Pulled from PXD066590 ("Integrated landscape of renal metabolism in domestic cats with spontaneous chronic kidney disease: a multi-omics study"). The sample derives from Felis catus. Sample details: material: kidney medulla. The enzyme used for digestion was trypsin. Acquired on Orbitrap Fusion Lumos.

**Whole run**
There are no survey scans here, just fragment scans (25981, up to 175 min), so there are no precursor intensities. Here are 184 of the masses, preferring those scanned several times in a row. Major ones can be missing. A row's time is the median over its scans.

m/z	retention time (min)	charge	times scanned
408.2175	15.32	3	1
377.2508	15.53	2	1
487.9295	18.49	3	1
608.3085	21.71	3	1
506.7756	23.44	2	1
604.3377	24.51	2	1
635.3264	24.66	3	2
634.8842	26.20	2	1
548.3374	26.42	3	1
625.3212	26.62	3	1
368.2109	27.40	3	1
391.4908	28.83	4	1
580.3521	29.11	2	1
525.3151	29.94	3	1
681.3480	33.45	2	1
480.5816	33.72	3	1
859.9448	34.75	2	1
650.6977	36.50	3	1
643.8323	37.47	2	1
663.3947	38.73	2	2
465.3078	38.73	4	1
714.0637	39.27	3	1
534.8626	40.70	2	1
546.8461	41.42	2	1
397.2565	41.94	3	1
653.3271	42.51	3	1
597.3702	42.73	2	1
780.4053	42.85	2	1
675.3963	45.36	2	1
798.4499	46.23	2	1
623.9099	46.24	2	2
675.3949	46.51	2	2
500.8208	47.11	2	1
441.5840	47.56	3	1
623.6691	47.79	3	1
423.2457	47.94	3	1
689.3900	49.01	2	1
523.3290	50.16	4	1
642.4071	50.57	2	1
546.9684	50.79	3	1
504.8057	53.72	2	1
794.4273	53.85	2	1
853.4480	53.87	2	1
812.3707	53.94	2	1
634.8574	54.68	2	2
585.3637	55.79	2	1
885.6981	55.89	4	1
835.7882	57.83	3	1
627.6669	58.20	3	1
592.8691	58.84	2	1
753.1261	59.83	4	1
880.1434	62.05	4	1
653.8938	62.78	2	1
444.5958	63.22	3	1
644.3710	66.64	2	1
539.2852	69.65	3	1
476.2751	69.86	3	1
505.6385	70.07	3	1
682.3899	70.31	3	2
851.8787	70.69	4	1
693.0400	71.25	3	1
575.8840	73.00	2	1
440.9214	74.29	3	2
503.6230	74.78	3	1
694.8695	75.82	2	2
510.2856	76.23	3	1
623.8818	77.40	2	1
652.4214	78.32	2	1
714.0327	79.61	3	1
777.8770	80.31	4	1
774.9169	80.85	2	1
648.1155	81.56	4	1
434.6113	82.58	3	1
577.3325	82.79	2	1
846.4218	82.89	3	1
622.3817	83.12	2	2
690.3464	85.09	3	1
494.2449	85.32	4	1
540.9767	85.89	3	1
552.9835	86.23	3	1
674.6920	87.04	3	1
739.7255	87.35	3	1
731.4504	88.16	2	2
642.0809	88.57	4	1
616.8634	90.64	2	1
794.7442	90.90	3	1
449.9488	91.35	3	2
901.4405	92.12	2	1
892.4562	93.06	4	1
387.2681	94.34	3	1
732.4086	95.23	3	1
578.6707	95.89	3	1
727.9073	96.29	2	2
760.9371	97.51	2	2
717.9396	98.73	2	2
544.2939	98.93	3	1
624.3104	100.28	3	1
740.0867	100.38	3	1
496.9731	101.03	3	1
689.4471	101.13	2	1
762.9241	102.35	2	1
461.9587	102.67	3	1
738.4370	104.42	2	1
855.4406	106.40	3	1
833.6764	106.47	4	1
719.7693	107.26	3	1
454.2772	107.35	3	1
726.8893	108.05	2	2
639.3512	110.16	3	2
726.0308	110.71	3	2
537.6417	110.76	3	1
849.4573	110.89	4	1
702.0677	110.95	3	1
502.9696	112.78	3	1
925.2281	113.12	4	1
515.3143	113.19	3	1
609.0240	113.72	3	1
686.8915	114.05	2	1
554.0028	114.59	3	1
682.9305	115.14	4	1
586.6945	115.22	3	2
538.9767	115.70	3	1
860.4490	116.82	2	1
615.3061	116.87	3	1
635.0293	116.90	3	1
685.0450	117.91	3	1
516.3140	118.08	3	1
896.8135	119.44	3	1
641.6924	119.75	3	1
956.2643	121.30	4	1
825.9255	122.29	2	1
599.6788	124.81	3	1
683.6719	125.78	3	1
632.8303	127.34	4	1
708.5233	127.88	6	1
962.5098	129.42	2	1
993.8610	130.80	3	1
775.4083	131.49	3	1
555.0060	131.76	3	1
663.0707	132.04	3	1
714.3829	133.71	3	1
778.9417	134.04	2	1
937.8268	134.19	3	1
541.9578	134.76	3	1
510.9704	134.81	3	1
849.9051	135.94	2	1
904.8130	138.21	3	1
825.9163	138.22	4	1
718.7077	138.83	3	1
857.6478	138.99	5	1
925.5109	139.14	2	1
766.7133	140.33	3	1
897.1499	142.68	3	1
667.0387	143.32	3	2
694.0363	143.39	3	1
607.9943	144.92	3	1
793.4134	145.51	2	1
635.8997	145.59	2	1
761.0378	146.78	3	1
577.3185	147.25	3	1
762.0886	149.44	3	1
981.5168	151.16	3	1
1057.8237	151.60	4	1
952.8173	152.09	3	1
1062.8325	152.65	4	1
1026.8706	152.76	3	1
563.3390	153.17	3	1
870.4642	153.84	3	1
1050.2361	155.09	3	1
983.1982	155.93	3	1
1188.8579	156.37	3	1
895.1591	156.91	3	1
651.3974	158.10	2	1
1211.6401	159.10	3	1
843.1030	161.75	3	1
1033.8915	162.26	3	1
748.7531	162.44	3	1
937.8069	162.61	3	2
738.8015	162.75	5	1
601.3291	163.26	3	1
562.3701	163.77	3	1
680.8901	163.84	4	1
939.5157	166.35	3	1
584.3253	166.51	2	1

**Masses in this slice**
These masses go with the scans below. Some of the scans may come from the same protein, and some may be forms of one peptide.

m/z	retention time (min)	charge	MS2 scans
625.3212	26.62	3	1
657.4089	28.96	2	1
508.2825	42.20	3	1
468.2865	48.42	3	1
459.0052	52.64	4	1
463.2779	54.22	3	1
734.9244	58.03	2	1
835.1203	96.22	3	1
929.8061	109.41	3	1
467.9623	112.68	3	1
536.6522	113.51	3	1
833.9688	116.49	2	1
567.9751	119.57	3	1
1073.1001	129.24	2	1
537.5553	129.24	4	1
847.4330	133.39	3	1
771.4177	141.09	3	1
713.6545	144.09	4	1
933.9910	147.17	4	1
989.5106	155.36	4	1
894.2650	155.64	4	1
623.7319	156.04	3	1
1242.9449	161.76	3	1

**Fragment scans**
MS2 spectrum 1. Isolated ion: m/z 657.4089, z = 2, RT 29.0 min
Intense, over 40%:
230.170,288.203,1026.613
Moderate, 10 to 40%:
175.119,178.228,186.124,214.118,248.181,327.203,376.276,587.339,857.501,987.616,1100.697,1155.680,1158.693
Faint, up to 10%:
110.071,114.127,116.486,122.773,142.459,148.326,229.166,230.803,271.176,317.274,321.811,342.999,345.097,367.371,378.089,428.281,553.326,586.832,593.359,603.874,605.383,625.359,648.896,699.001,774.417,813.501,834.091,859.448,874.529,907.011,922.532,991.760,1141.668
Possible identities: {"NVLINK[TMT6plex]DIR": "99%"}
Matched peaks: 175.12 [y1]; 288.20 [y2]; 874.53 [y5]; 987.62 [y6]; 1100.70 [y7]; 214.12 [b2]; 327.20 [b3]; 1026.61 [b7]; 271.18 [y2-NH3]; 857.50 [y5-NH3]; 186.12 [a2]; 648.90 [precursor-NH3 2+]; 587.34 [int(NK[TMT6plex]D)]; 230.17 [cleaved tag]

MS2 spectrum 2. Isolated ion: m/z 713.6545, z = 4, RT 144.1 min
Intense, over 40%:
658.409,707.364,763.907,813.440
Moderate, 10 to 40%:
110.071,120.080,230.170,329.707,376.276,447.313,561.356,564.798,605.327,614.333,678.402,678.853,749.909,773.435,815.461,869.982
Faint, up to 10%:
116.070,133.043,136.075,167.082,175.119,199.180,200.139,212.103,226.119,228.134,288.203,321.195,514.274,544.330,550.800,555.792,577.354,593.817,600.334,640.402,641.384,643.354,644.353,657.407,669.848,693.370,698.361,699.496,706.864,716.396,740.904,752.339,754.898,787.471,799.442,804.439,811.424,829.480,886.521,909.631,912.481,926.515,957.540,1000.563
Possible identities: {"[TMT6plex]-YALTHPDTVEGLVLINIDPNAK[TMT6plex]": "99%"}
Matched peaks: 376.28 [y1]; 447.31 [y2]; 561.36 [y3]; 658.41 [y4]; 329.71 [y4 2+]; 773.44 [y5]; 886.52 [y6]; 1000.56 [y7]; 577.35 [b3]; 678.40 [b4]; 815.46 [b5]; 514.27 [b7 2+]; 564.80 [b8 2+]; 614.33 [b9 2+]; 678.85 [b10 2+]; 707.36 [b11 2+]; 763.91 [b12 2+]; 813.44 [b13 2+]; 869.98 [b14 2+]; 544.33 [y3-NH3]; 640.40 [y4-H2O]; 641.38 [y4-NH3]; 321.20 [y4-NH3 2+]; 555.79 [b8-H2O 2+]; 605.33 [b9-H2O 2+]; 669.85 [b10-H2O 2+]; 698.36 [b11-H2O 2+]; 754.90 [b12-H2O 2+]; 804.44 [b13-H2O 2+]; 787.47 [a5]; 200.14 [int(IN-CO)]; 212.10 [int(PN)]; 228.13 [int(IN)]; 110.07 [imm H]; 136.08 [imm Y]; 230.17 [cleaved tag]

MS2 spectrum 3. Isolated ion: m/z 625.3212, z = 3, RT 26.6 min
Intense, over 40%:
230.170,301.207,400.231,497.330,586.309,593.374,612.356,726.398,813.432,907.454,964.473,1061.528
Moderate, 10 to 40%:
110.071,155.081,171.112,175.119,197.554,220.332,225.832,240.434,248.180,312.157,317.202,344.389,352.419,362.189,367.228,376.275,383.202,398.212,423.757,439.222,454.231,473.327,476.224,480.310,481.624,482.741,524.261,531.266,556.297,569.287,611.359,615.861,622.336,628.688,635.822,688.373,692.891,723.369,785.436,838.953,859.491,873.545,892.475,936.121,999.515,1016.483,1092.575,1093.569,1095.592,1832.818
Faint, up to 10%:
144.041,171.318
Possible identities: {"[TMT6plex]-APVDNSPGPSHWPQR": "99%"}
Matched peaks: 175.12 [y1]; 400.23 [y3]; 586.31 [y4]; 723.37 [y5]; 362.19 [y5 2+]; 907.45 [y7]; 454.23 [y7 2+]; 964.47 [y8]; 482.74 [y8 2+]; 1061.53 [y9]; 531.27 [y9 2+]; 301.21 [b1]; 497.33 [b3]; 612.36 [b4]; 726.40 [b5]; 813.43 [b6]; 383.20 [y3-NH3]; 569.29 [y4-NH3]; 892.48 [b7-H2O]; 635.82 [b11-H2O 2+]; 785.44 [a6]; 155.08 [int(PG)]; 312.16 [int(PVD)]; 476.22 [int(PGPSH)]; 110.07 [imm H]; 230.17 [cleaved tag]

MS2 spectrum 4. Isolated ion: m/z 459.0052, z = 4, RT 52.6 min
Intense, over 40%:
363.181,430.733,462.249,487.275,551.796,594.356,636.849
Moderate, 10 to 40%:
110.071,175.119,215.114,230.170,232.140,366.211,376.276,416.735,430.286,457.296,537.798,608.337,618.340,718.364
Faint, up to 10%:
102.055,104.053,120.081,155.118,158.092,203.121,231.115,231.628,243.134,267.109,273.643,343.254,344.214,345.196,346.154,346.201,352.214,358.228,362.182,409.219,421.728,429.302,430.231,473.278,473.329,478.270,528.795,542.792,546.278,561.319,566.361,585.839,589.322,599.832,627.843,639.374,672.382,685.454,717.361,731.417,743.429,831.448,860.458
Possible identities: {"[TMT6plex]-NLHHELELGVVMGR": "99%"}
Matched peaks: 175.12 [y1]; 232.14 [y2]; 363.18 [y3]; 462.25 [y4]; 231.63 [y4 2+]; 561.32 [y5]; 618.34 [y6]; 344.21 [b1]; 457.30 [b2]; 594.36 [b3]; 731.42 [b4]; 366.21 [b4 2+]; 860.46 [b5]; 430.73 [b5 2+]; 487.28 [b6 2+]; 551.80 [b7 2+]; 608.34 [b8 2+]; 636.85 [b9 2+]; 158.09 [y1-NH3]; 215.11 [y2-NH3]; 346.15 [y3-NH3]; 421.73 [b5-H2O 2+]; 478.27 [b6-H2O 2+]; 542.79 [b7-H2O 2+]; 627.84 [b9-H2O 2+]; 429.30 [a2]; 566.36 [a3]; 203.12 [int(VM-CO)]; 231.12 [int(VM)]; 243.13 [int(EL)]; 267.11 [int(HE)]; 102.06 [imm E]; 104.05 [imm M]; 110.07 [imm H]; 230.17 [cleaved tag]

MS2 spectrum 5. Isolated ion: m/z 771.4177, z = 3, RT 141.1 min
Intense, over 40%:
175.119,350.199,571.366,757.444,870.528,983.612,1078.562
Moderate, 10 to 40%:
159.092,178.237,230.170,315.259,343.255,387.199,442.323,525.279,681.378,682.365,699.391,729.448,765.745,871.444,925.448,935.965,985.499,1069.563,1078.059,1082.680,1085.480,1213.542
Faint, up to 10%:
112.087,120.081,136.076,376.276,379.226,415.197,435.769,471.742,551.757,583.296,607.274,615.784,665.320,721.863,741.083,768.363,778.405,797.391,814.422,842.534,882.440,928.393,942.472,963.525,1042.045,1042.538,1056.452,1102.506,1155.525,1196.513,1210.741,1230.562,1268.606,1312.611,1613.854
Possible identities: {"[TMT6plex]-LVEWIIVQC[Carbamidomethyl]GADVGRPDR": "99%"}
Matched peaks: 175.12 [y1]; 387.20 [y3]; 699.39 [y6]; 350.20 [y6 2+]; 814.42 [y7]; 942.47 [y9]; 471.74 [y9 2+]; 1102.51 [y10]; 551.76 [y10 2+]; 1230.56 [y11]; 615.78 [y11 2+]; 665.32 [y12 2+]; 721.86 [y13 2+]; 778.41 [y14 2+]; 871.44 [y15 2+]; 935.97 [y16 2+]; 985.50 [y17 2+]; 343.26 [b1]; 442.32 [b2]; 571.37 [b3]; 757.44 [b4]; 870.53 [b5]; 983.61 [b6]; 1082.68 [b7]; 1210.74 [b8]; 1613.85 [b12]; 963.53 [b15 2+]; 1069.56 [b17 2+]; 583.30 [y5-NH3]; 681.38 [y6-H2O]; 682.37 [y6-NH3]; 797.39 [y7-NH3]; 925.45 [y9-NH3]; 1085.48 [y10-NH3]; 1213.54 [y11-NH3]; 607.27 [y11-NH3 2+]; 1312.61 [y12-NH3]; 315.26 [a1]; 729.45 [a4]; 842.53 [a5]; 765.75 [precursor-NH3 3+]; 415.20 [int(VEW)]; 112.09 [imm R-NH3]; 159.09 [imm W]; 230.17 [cleaved tag]

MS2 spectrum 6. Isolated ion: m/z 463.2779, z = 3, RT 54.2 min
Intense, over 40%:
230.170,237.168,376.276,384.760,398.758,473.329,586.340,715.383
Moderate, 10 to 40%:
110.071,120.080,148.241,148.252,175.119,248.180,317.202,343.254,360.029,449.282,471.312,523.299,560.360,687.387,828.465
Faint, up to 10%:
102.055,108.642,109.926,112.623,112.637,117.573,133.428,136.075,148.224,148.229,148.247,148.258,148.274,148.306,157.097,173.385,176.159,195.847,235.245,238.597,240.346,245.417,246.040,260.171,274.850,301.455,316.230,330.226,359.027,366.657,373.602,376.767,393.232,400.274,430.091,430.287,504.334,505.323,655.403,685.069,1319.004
Possible identities: {"[TMT6plex]-LGADEISPK[TMT6plex]": "99%"}
Matched peaks: 376.28 [y1]; 473.33 [y2]; 237.17 [y2 2+]; 560.36 [y3]; 343.25 [b1]; 400.27 [b2]; 471.31 [b3]; 586.34 [b4]; 715.38 [b5]; 828.47 [b6]; 393.23 [y5-NH3 2+]; 687.39 [a5]; 102.06 [imm E]; 230.17 [cleaved tag]

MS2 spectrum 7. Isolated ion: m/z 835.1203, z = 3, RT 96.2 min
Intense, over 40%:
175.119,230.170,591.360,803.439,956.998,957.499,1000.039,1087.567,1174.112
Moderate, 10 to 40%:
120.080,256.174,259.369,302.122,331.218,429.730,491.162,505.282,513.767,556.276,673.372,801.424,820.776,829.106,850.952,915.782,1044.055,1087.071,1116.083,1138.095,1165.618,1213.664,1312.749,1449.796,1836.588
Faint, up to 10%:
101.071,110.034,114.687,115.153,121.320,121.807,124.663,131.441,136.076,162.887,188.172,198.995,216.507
Possible identities: {"[TMT6plex]-TSSPAQGAGTSVSALRPDLGFVR": "90%"}
Matched peaks: 175.12 [y1]; 591.36 [y5]; 803.44 [y7]; 1000.04 [y20 2+]; 1087.07 [y22 2+]; 331.22 [b1]; 505.28 [b3]; 673.37 [b5]; 801.42 [b6]; 850.95 [b16 2+]; 957.00 [b18 2+]; 1213.66 [y11-NH3]; 101.07 [imm Q]; 120.08 [imm F]; 230.17 [cleaved tag]; 957.50 [b18 2+ iso1]; 1087.57 [y22 2+ iso1]

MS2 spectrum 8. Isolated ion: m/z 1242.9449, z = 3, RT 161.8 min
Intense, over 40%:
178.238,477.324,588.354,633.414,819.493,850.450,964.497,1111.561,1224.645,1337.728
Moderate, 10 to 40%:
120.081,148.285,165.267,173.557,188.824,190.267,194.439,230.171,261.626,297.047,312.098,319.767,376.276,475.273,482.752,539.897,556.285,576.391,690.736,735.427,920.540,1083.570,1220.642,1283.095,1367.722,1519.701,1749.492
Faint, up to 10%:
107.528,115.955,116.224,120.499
Possible identities: {"[TMT6plex]-SGTIFDNFLITNDEAYAEEFGNETWGVTK[TMT6plex]": "99%"}
Matched peaks: 376.28 [y1]; 477.32 [y2]; 576.39 [y3]; 633.41 [y4]; 819.49 [y5]; 920.54 [y6]; 1220.64 [y9]; 1367.72 [y10]; 475.27 [b3]; 588.35 [b4]; 735.43 [b5]; 850.45 [b6]; 964.50 [b7]; 1111.56 [b8]; 1224.65 [b9]; 1337.73 [b10]; 1083.57 [a8]; 120.08 [imm F]; 230.17 [cleaved tag]

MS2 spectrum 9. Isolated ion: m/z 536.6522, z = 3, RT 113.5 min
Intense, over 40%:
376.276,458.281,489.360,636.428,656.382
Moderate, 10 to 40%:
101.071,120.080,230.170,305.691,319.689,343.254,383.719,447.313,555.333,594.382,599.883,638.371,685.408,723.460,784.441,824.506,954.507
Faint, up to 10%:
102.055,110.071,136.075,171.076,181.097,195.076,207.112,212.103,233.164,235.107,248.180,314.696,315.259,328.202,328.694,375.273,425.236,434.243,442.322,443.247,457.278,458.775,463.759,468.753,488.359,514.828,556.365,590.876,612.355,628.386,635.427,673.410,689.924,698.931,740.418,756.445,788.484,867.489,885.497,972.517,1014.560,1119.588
Possible identities: {"[TMT6plex]-LDPTQTSFLK[TMT6plex]": "99%"}
Matched peaks: 376.28 [y1]; 489.36 [y2]; 636.43 [y3]; 723.46 [y4]; 824.51 [y5]; 343.25 [b1]; 458.28 [b2]; 555.33 [b3]; 656.38 [b4]; 784.44 [b5]; 972.52 [b7]; 1119.59 [b8]; 638.37 [b4-H2O]; 954.51 [b7-H2O]; 315.26 [a1]; 628.39 [a4]; 756.45 [a5]; 207.11 [int(SF-CO)]; 235.11 [int(SF)]; 101.07 [imm Q]; 120.08 [imm F]; 230.17 [cleaved tag]

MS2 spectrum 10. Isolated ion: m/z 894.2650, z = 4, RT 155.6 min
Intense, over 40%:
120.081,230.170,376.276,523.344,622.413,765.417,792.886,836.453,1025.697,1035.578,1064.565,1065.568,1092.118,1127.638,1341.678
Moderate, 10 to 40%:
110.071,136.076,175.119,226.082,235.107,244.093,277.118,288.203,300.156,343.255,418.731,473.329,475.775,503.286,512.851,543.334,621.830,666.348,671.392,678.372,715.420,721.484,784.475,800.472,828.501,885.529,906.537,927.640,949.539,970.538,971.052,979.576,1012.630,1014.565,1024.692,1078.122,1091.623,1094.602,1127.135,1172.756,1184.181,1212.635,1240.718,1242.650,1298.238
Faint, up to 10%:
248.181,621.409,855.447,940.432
Possible identities: {"[TMT6plex]-LEAQLTENNIVK[TMT6plex]EELALLDGSNVVFK[TMT6plex]": "99%"}
Matched peaks: 376.28 [y1]; 523.34 [y2]; 622.41 [y3]; 721.48 [y4]; 979.58 [y7]; 1094.60 [y8]; 343.26 [b1]; 543.33 [b3]; 671.39 [b4]; 784.48 [b5]; 885.53 [b6]; 1014.57 [b7]; 1242.65 [b9]; 906.54 [b12 2+]; 971.05 [b13 2+]; 1035.58 [b14 2+]; 1092.12 [b15 2+]; 1127.64 [b16 2+]; 1184.18 [b17 2+]; 1240.72 [b18 2+]; 1298.24 [b19 2+]; 226.08 [int(EN-H2O)]; 244.09 [int(EN)]; 715.42 [int(VK[TMT6plex]EE)]; 120.08 [imm F]; 230.17 [cleaved tag]

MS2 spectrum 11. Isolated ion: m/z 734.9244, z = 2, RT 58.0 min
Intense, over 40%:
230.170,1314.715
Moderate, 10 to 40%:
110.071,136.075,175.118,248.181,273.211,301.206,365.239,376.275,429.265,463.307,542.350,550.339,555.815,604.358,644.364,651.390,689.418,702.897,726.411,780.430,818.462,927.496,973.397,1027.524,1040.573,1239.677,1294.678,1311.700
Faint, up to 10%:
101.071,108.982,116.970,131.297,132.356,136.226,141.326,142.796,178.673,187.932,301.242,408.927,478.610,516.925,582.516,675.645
Possible identities: {"[TMT6plex]-AQLFETSSK[TMT6plex]": "99%"}
Matched peaks: 376.28 [y1]; 463.31 [y2]; 550.34 [y3]; 651.39 [y4]; 780.43 [y5]; 927.50 [y6]; 1040.57 [y7]; 301.21 [b1]; 429.27 [b2]; 542.35 [b3]; 689.42 [b4]; 818.46 [b5]; 273.21 [a1]; 726.41 [precursor-NH3 2+]; 101.07 [imm Q]; 230.17 [cleaved tag]

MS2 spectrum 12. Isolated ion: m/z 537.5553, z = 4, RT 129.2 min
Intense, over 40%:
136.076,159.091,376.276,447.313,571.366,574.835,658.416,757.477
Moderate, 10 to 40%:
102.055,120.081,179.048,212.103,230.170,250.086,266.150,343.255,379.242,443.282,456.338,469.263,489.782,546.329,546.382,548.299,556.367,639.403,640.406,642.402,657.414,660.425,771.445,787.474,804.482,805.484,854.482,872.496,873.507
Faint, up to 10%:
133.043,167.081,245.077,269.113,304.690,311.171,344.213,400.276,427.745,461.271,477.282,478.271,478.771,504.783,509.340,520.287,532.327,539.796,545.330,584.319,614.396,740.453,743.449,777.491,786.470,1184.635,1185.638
Possible identities: {"[TMT6plex]-LIDAETTASAWPNVAK[TMT6plex] picked at isotope +2": "99%"}
Matched peaks: 376.28 [y1]; 447.31 [y2]; 546.38 [y3]; 660.43 [y4]; 757.48 [y5]; 379.24 [y5 2+]; 343.26 [b1]; 456.34 [b2]; 571.37 [b3]; 642.40 [b4]; 771.45 [b5]; 872.50 [b6]; 740.45 [y5-NH3]; 854.48 [b6-H2O]; 1184.64 [b10-H2O]; 743.45 [a5]; 212.10 [int(PN)]; 311.17 [int(PNV)]; 102.06 [imm E]; 159.09 [imm W]; 230.17 [cleaved tag]; 873.51 [b6 iso1]; 1185.64 [b10-H2O iso1]

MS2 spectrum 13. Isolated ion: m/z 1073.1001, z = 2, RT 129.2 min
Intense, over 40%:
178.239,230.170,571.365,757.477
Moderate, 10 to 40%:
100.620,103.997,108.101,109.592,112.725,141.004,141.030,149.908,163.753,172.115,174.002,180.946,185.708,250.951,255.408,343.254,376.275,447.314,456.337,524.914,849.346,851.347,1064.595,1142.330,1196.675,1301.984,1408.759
Possible identities: {"[TMT6plex]-LIDAETTASAWPNVAK[TMT6plex]": "90%"}
Matched peaks: 376.28 [y1]; 447.31 [y2]; 757.48 [y5]; 343.25 [b1]; 456.34 [b2]; 571.37 [b3]; 1064.60 [precursor-NH3 2+]; 230.17 [cleaved tag]

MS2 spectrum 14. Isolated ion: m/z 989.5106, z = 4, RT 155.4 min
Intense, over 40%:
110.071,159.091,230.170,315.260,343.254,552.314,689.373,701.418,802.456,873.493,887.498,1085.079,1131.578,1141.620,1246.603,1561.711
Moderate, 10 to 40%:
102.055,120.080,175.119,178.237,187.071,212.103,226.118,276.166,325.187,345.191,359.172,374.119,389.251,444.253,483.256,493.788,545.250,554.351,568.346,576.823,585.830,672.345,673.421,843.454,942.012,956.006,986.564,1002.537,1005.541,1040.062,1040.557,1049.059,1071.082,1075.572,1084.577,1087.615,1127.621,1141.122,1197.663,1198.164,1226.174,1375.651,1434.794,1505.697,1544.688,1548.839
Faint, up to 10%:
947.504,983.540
Possible identities: {"[TMT6plex]-IPNFWVTTFVNHPQVSALLGEEDEEALHYLTR": "99%"}
Matched peaks: 175.12 [y1]; 276.17 [y2]; 389.25 [y3]; 552.31 [y4]; 689.37 [y5]; 345.19 [y5 2+]; 802.46 [y6]; 873.49 [y7]; 1002.54 [y8]; 1131.58 [y9]; 1246.60 [y10]; 1375.65 [y11]; 1561.71 [y13]; 343.25 [b1]; 554.35 [b3]; 701.42 [b4]; 887.50 [b5]; 986.56 [b6]; 1087.62 [b7]; 1434.79 [b10]; 1548.84 [b11]; 843.45 [b12 2+]; 956.01 [b14 2+]; 1005.54 [b15 2+]; 1049.06 [b16 2+]; 1084.58 [b17 2+]; 1141.12 [b18 2+]; 1197.66 [b19 2+]; 1226.17 [b20 2+]; 672.35 [y5-NH3]; 1544.69 [y13-NH3]; 947.50 [b14-NH3 2+]; 1040.06 [b16-H2O 2+]; 1075.57 [b17-H2O 2+]; 315.26 [a1]; 673.42 [a4]; 187.07 [int(GE)]; 212.10 [int(PN)]; 226.12 [int(PQ)]; 325.19 [int(PQV)]; 359.17 [int(PNF)]; 374.12 [int(EED)]; 483.26 [int(PQVSA)]; 545.25 [int(PNFW)]; 102.06 [imm E]; 110.07 [imm H]; 120.08 [imm F]; 159.09 [imm W]; 230.17 [cleaved tag]; 1085.08 [b17 2+ iso1]; 1141.62 [b18 2+ iso1]; 1198.16 [b19 2+ iso1]

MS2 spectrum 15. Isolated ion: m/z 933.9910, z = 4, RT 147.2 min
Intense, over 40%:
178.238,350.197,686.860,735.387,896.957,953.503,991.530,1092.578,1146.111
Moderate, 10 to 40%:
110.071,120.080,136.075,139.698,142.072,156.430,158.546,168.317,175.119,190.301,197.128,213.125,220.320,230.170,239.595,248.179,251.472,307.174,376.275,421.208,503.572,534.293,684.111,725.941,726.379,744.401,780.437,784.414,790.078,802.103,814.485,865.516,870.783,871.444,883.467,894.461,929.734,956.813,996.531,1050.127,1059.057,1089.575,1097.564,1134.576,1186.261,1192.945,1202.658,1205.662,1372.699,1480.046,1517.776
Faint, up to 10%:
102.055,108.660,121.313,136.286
Relative to scan 5, this peptide measures about 1420.70 Da heavier. Recurring here: that scan's y1, y6 2+ and y15 2+.
Possible identities: {"[TMT6plex]-K[TMT6plex]YDEELEERLVEWIIVQC[Carbamidomethyl]GADVGRPDR": "90%"}
Matched peaks: 175.12 [y1]; 350.20 [y6 2+]; 871.44 [y15 2+]; 790.08 [y20 3+]; 870.78 [y22 3+]; 956.81 [y24 3+]; 865.52 [b3]; 996.53 [b12 2+]; 1089.58 [b13 2+]; 1146.11 [b14 2+]; 1202.66 [b15 2+]; 802.10 [b15 3+]; 1517.78 [b21 2+]; 929.73 [precursor-NH3 4+]; 102.06 [imm E]; 136.08 [imm Y]; 230.17 [cleaved tag]

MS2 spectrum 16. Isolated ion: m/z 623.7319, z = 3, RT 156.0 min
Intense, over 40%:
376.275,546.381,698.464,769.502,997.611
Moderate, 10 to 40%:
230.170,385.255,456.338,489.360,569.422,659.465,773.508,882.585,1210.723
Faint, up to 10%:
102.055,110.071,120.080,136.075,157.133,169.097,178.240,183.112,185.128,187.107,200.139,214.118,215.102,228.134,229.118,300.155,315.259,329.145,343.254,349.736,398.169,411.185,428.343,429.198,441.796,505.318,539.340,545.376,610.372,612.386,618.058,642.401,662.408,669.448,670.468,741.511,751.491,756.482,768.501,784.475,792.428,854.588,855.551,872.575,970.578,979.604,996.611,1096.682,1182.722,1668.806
Possible identities: {"[TMT6plex]-LLIEALDVNIGIK[TMT6plex]": "99%"}
Matched peaks: 376.28 [y1]; 489.36 [y2]; 546.38 [y3]; 659.47 [y4]; 773.51 [y5]; 872.58 [y6]; 343.25 [b1]; 456.34 [b2]; 569.42 [b3]; 698.46 [b4]; 769.50 [b5]; 882.59 [b6]; 997.61 [b7]; 1096.68 [b8]; 1210.72 [b9]; 756.48 [y5-NH3]; 855.55 [y6-NH3]; 970.58 [y7-NH3]; 751.49 [b5-H2O]; 979.60 [b7-H2O]; 315.26 [a1]; 428.34 [a2]; 670.47 [a4]; 741.51 [a5]; 854.59 [a6]; 1182.72 [a9]; 618.06 [precursor-NH3 3+]; 157.13 [int(AL-CO)]; 185.13 [int(AL)]; 187.11 [int(DV-CO)]; 200.14 [int(NI-CO)]; 214.12 [int(VN)]; 215.10 [int(DV)]; 228.13 [int(NI)]; 229.12 [int(LD)]; 300.16 [int(ALD)]; 329.15 [int(DVN)]; 429.20 [int(EALD)]; 102.06 [imm E]; 230.17 [cleaved tag]

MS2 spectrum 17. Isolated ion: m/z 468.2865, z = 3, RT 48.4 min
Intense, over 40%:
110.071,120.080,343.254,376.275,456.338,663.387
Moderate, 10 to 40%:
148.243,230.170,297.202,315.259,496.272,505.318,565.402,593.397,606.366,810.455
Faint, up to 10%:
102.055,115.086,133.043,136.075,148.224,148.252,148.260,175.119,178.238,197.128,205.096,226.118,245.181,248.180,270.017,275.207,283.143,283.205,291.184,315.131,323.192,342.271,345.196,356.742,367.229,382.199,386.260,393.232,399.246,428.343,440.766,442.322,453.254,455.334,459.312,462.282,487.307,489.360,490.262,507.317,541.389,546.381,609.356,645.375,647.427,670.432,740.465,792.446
Possible identities: {"[TMT6plex]-HELFTGIK[TMT6plex]": "99%"}
Matched peaks: 376.28 [y1]; 489.36 [y2]; 245.18 [y2 2+]; 546.38 [y3]; 647.43 [y4]; 367.23 [b1]; 496.27 [b2]; 609.36 [b3]; 462.28 [precursor-H2O 3+]; 102.06 [imm E]; 110.07 [imm H]; 120.08 [imm F]; 230.17 [cleaved tag]

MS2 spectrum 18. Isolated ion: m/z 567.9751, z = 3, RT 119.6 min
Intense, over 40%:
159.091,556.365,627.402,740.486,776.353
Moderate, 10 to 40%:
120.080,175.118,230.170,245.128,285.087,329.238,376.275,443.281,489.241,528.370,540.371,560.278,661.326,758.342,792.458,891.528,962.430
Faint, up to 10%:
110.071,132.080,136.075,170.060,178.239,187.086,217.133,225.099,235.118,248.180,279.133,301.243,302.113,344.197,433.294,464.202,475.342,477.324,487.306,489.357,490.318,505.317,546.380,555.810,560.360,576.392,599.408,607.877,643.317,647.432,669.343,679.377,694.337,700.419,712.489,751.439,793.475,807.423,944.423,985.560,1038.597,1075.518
Possible identities: {"[TMT6plex]-RLQIWDTAGQER": "45%", "[TMT6plex]-RLQLWDTAGQER": "45%"}
The I/L forms fit the peaks equally well.
Matched peaks, assuming the first: 175.12 [y1]; 489.24 [y4]; 560.28 [y5]; 661.33 [y6]; 776.35 [y7]; 962.43 [y8]; 1075.52 [y9]; 643.32 [y6-H2O]; 758.34 [y7-H2O]; 944.42 [y8-H2O]; 302.11 [int(WD)]; 159.09 [imm W]; 230.17 [cleaved tag]

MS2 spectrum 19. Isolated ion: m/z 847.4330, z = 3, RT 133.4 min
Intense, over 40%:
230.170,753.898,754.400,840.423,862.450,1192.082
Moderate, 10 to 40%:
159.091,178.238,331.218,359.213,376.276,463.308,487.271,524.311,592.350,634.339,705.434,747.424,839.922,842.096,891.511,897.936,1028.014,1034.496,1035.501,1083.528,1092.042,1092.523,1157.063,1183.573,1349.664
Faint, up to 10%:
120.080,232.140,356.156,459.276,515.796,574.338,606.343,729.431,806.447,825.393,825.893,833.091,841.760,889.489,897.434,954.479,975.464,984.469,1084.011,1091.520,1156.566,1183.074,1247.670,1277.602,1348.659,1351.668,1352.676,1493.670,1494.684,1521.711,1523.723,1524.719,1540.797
Possible identities: {"[TMT6plex]-EQFLDGDGWTDRWIESK[TMT6plex]": "99%"}
Matched peaks: 376.28 [y1]; 463.31 [y2]; 592.35 [y3]; 705.43 [y4]; 891.51 [y5]; 524.31 [y6 2+]; 753.90 [y10 2+]; 839.92 [y12 2+]; 897.43 [y13 2+]; 359.21 [b1]; 487.27 [b2]; 634.34 [b3]; 747.42 [b4]; 862.45 [b5]; 1034.50 [b7]; 1091.52 [b8]; 1277.60 [b9]; 1493.67 [b11]; 825.39 [b12 2+]; 574.34 [y3-H2O]; 515.80 [y6-NH3 2+]; 331.22 [a1]; 459.28 [a2]; 606.34 [a3]; 841.76 [precursor-NH3 3+]; 120.08 [imm F]; 159.09 [imm W]; 230.17 [cleaved tag]; 825.89 [b12 2+ iso1]; 842.10 [precursor-NH3 3+ iso1]; 897.94 [y13 2+ iso1]; 1035.50 [b7 iso1]; 1494.68 [b11 iso1]

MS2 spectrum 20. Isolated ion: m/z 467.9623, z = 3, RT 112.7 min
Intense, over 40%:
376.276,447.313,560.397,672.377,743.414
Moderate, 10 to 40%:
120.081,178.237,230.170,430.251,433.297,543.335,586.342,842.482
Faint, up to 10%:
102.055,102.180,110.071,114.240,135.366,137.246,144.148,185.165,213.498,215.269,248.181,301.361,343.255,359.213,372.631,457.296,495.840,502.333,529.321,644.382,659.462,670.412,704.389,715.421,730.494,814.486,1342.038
Possible identities: {"[TMT6plex]-EALEAVLAK[TMT6plex]": "99%"}
Matched peaks: 376.28 [y1]; 447.31 [y2]; 560.40 [y3]; 659.46 [y4]; 359.21 [b1]; 430.25 [b2]; 543.34 [b3]; 672.38 [b4]; 743.41 [b5]; 842.48 [b6]; 644.38 [a4]; 715.42 [a5]; 814.49 [a6]; 102.06 [imm E]; 230.17 [cleaved tag]

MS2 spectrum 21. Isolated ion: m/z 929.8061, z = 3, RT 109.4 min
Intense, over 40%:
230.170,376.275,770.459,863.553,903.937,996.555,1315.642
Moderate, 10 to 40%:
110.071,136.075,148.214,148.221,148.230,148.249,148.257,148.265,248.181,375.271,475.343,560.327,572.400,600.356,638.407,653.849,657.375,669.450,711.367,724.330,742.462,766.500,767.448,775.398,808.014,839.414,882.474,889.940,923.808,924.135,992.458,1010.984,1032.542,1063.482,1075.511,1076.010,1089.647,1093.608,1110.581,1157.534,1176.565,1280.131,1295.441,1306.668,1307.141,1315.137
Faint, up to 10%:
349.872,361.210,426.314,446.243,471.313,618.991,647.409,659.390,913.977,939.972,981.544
Possible identities: {"[TMT6plex]-SEYDREALLGGQEEVDEYVK[TMT6plex]": "99%"}
Matched peaks: 376.28 [y1]; 475.34 [y2]; 638.41 [y3]; 767.45 [y4]; 882.47 [y5]; 981.54 [y6]; 1110.58 [y7]; 1032.54 [y16 2+]; 446.24 [b2]; 724.33 [b4]; 1306.67 [b9]; 653.85 [b9 2+]; 839.41 [b13 2+]; 903.94 [b14 2+]; 1010.98 [b16 2+]; 1075.51 [b17 2+]; 992.46 [b6-NH3]; 1063.48 [b7-NH3]; 1176.57 [b8-NH3]; 923.81 [precursor-H2O 3+]; 924.14 [precursor-NH3 3+]; 136.08 [imm Y]; 230.17 [cleaved tag]; 1076.01 [b17 2+ iso1]

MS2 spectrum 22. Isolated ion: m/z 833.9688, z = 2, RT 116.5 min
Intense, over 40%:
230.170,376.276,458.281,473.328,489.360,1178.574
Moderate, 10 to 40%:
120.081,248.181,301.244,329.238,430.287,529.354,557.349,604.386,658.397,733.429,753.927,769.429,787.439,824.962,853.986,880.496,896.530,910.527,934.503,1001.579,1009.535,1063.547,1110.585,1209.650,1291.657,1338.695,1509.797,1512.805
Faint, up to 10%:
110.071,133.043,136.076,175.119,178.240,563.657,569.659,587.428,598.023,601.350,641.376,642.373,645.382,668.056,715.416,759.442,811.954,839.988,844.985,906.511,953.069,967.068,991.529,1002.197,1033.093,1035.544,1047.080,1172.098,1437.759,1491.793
Possible identities: {"[TMT6plex]-VEVTEFEDIK[TMT6plex]": "99%"}
Matched peaks: 376.28 [y1]; 489.36 [y2]; 604.39 [y3]; 733.43 [y4]; 880.50 [y5]; 1009.54 [y6]; 1110.59 [y7]; 1209.65 [y8]; 1338.70 [y9]; 329.24 [b1]; 458.28 [b2]; 557.35 [b3]; 658.40 [b4]; 787.44 [b5]; 934.50 [b6]; 1063.55 [b7]; 1178.57 [b8]; 1291.66 [b9]; 715.42 [y4-H2O]; 991.53 [y6-H2O]; 769.43 [b5-H2O]; 301.24 [a1]; 430.29 [a2]; 529.35 [a3]; 759.44 [a5]; 906.51 [a6]; 824.96 [precursor-H2O 2+]; 120.08 [imm F]; 230.17 [cleaved tag]

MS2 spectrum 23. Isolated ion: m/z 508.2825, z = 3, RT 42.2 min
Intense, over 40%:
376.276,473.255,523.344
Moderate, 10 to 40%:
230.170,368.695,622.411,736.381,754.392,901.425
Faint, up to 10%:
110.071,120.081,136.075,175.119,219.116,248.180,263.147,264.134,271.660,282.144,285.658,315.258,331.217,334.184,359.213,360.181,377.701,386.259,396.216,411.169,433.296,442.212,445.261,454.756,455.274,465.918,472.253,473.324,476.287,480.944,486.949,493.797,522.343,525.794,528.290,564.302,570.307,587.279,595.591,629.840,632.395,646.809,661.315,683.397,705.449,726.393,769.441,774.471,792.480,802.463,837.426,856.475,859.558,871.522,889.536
Possible identities: {"[TMT6plex]-ENPPSM[Oxidation]VFK[TMT6plex]": "99%"}
Matched peaks: 376.28 [y1]; 523.34 [y2]; 622.41 [y3]; 769.44 [y4]; 856.48 [y5]; 525.79 [y7 2+]; 359.21 [b1]; 473.26 [b2]; 570.31 [b3]; 754.39 [b5]; 901.43 [b6]; 705.45 [y4-CH4SO]; 792.48 [y5-CH4SO]; 889.54 [y6-CH4SO]; 493.80 [y7-CH4SO 2+]; 736.38 [b5-H2O]; 837.43 [b6-CH4SO]; 331.22 [a1]; 445.26 [a2]; 726.39 [a5]; 486.95 [precursor-CH4SO 3+]; 264.13 [int(PPS-H2O)]; 282.14 [int(PPS)]; 120.08 [imm F]; 230.17 [cleaved tag]

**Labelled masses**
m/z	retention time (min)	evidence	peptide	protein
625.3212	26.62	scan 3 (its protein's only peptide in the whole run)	[TMT6plex]-APVDNSPGPSHWPQR	USP11 (rests on one peptide)
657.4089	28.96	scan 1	NVLINK[TMT6plex]DIR	CALR
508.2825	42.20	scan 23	[TMT6plex]-ENPPSM[Oxidation]VFK[TMT6plex]	TAGLN
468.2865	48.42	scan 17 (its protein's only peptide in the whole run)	[TMT6plex]-HELFTGIK[TMT6plex]	FARS2 (rests on one peptide)
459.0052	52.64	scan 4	[TMT6plex]-NLHHELELGVVMGR	FAHD1
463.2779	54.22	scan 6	[TMT6plex]-LGADEISPK[TMT6plex]	MYO1C
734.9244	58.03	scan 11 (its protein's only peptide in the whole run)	[TMT6plex]-AQLFETSSK[TMT6plex]	RAB24 (rests on one peptide)
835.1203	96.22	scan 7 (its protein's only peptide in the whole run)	[TMT6plex]-TSSPAQGAGTSVSALRPDLGFVR	PLLP (rests on one peptide)
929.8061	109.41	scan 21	[TMT6plex]-SEYDREALLGGQEEVDEYVK[TMT6plex]	RCN2
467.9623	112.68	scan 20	[TMT6plex]-EALEAVLAK[TMT6plex]	FCSK
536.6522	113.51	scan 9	[TMT6plex]-LDPTQTSFLK[TMT6plex]	NDRG2
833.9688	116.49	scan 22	[TMT6plex]-VEVTEFEDIK[TMT6plex]	SET
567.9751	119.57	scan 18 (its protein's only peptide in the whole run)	[TMT6plex]-RLQIWDTAGQER (I or L uncertain)	RAB6A (rests on one peptide)
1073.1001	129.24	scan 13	[TMT6plex]-LIDAETTASAWPNVAK[TMT6plex]	TKFC
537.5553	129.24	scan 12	[TMT6plex]-LIDAETTASAWPNVAK[TMT6plex] picked at isotope +2	TKFC
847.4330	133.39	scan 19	[TMT6plex]-EQFLDGDGWTDRWIESK[TMT6plex]	CALR
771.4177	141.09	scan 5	[TMT6plex]-LVEWIIVQC[Carbamidomethyl]GADVGRPDR	TAGLN
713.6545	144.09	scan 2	[TMT6plex]-YALTHPDTVEGLVLINIDPNAK[TMT6plex]	NDRG2
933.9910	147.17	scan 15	[TMT6plex]-K[TMT6plex]YDEELEERLVEWIIVQC[Carbamidomethyl]GADVGRPDR	TAGLN
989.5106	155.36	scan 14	[TMT6plex]-IPNFWVTTFVNHPQVSALLGEEDEEALHYLTR	SET
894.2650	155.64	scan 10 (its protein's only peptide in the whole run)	[TMT6plex]-LEAQLTENNIVK[TMT6plex]EELALLDGSNVVFK[TMT6plex]	PFDN6 (rests on one peptide)
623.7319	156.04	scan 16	[TMT6plex]-LLIEALDVNIGIK[TMT6plex]	BBOX1
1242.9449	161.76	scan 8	[TMT6plex]-SGTIFDNFLITNDEAYAEEFGNETWGVTK[TMT6plex]	CALR

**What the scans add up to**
- Scans 1, 8 and 19: 3 peptides of Calreticulin (CALR, A0ABI8ARZ6). These scans cover residues 25-41, 154-162 and 323-351 of its 417 residues.
- Scans 2 and 9: 2 peptides of NDRG family member 2 (NDRG2, A0ABI7Y0K3). These scans cover residues 175-196 and 298-307 of its 419 residues.
- Scans 5, 15 and 23: 3 peptides of Transgelin (TAGLN, A0ABI8ADB1). These scans cover residues 50-76 and 110-118 of its 230 residues.
- Scans 14 and 22: 2 peptides of SET nuclear proto-oncogene (SET, A0ABI8AGM5). These scans cover residues 124-165 of its 323 residues.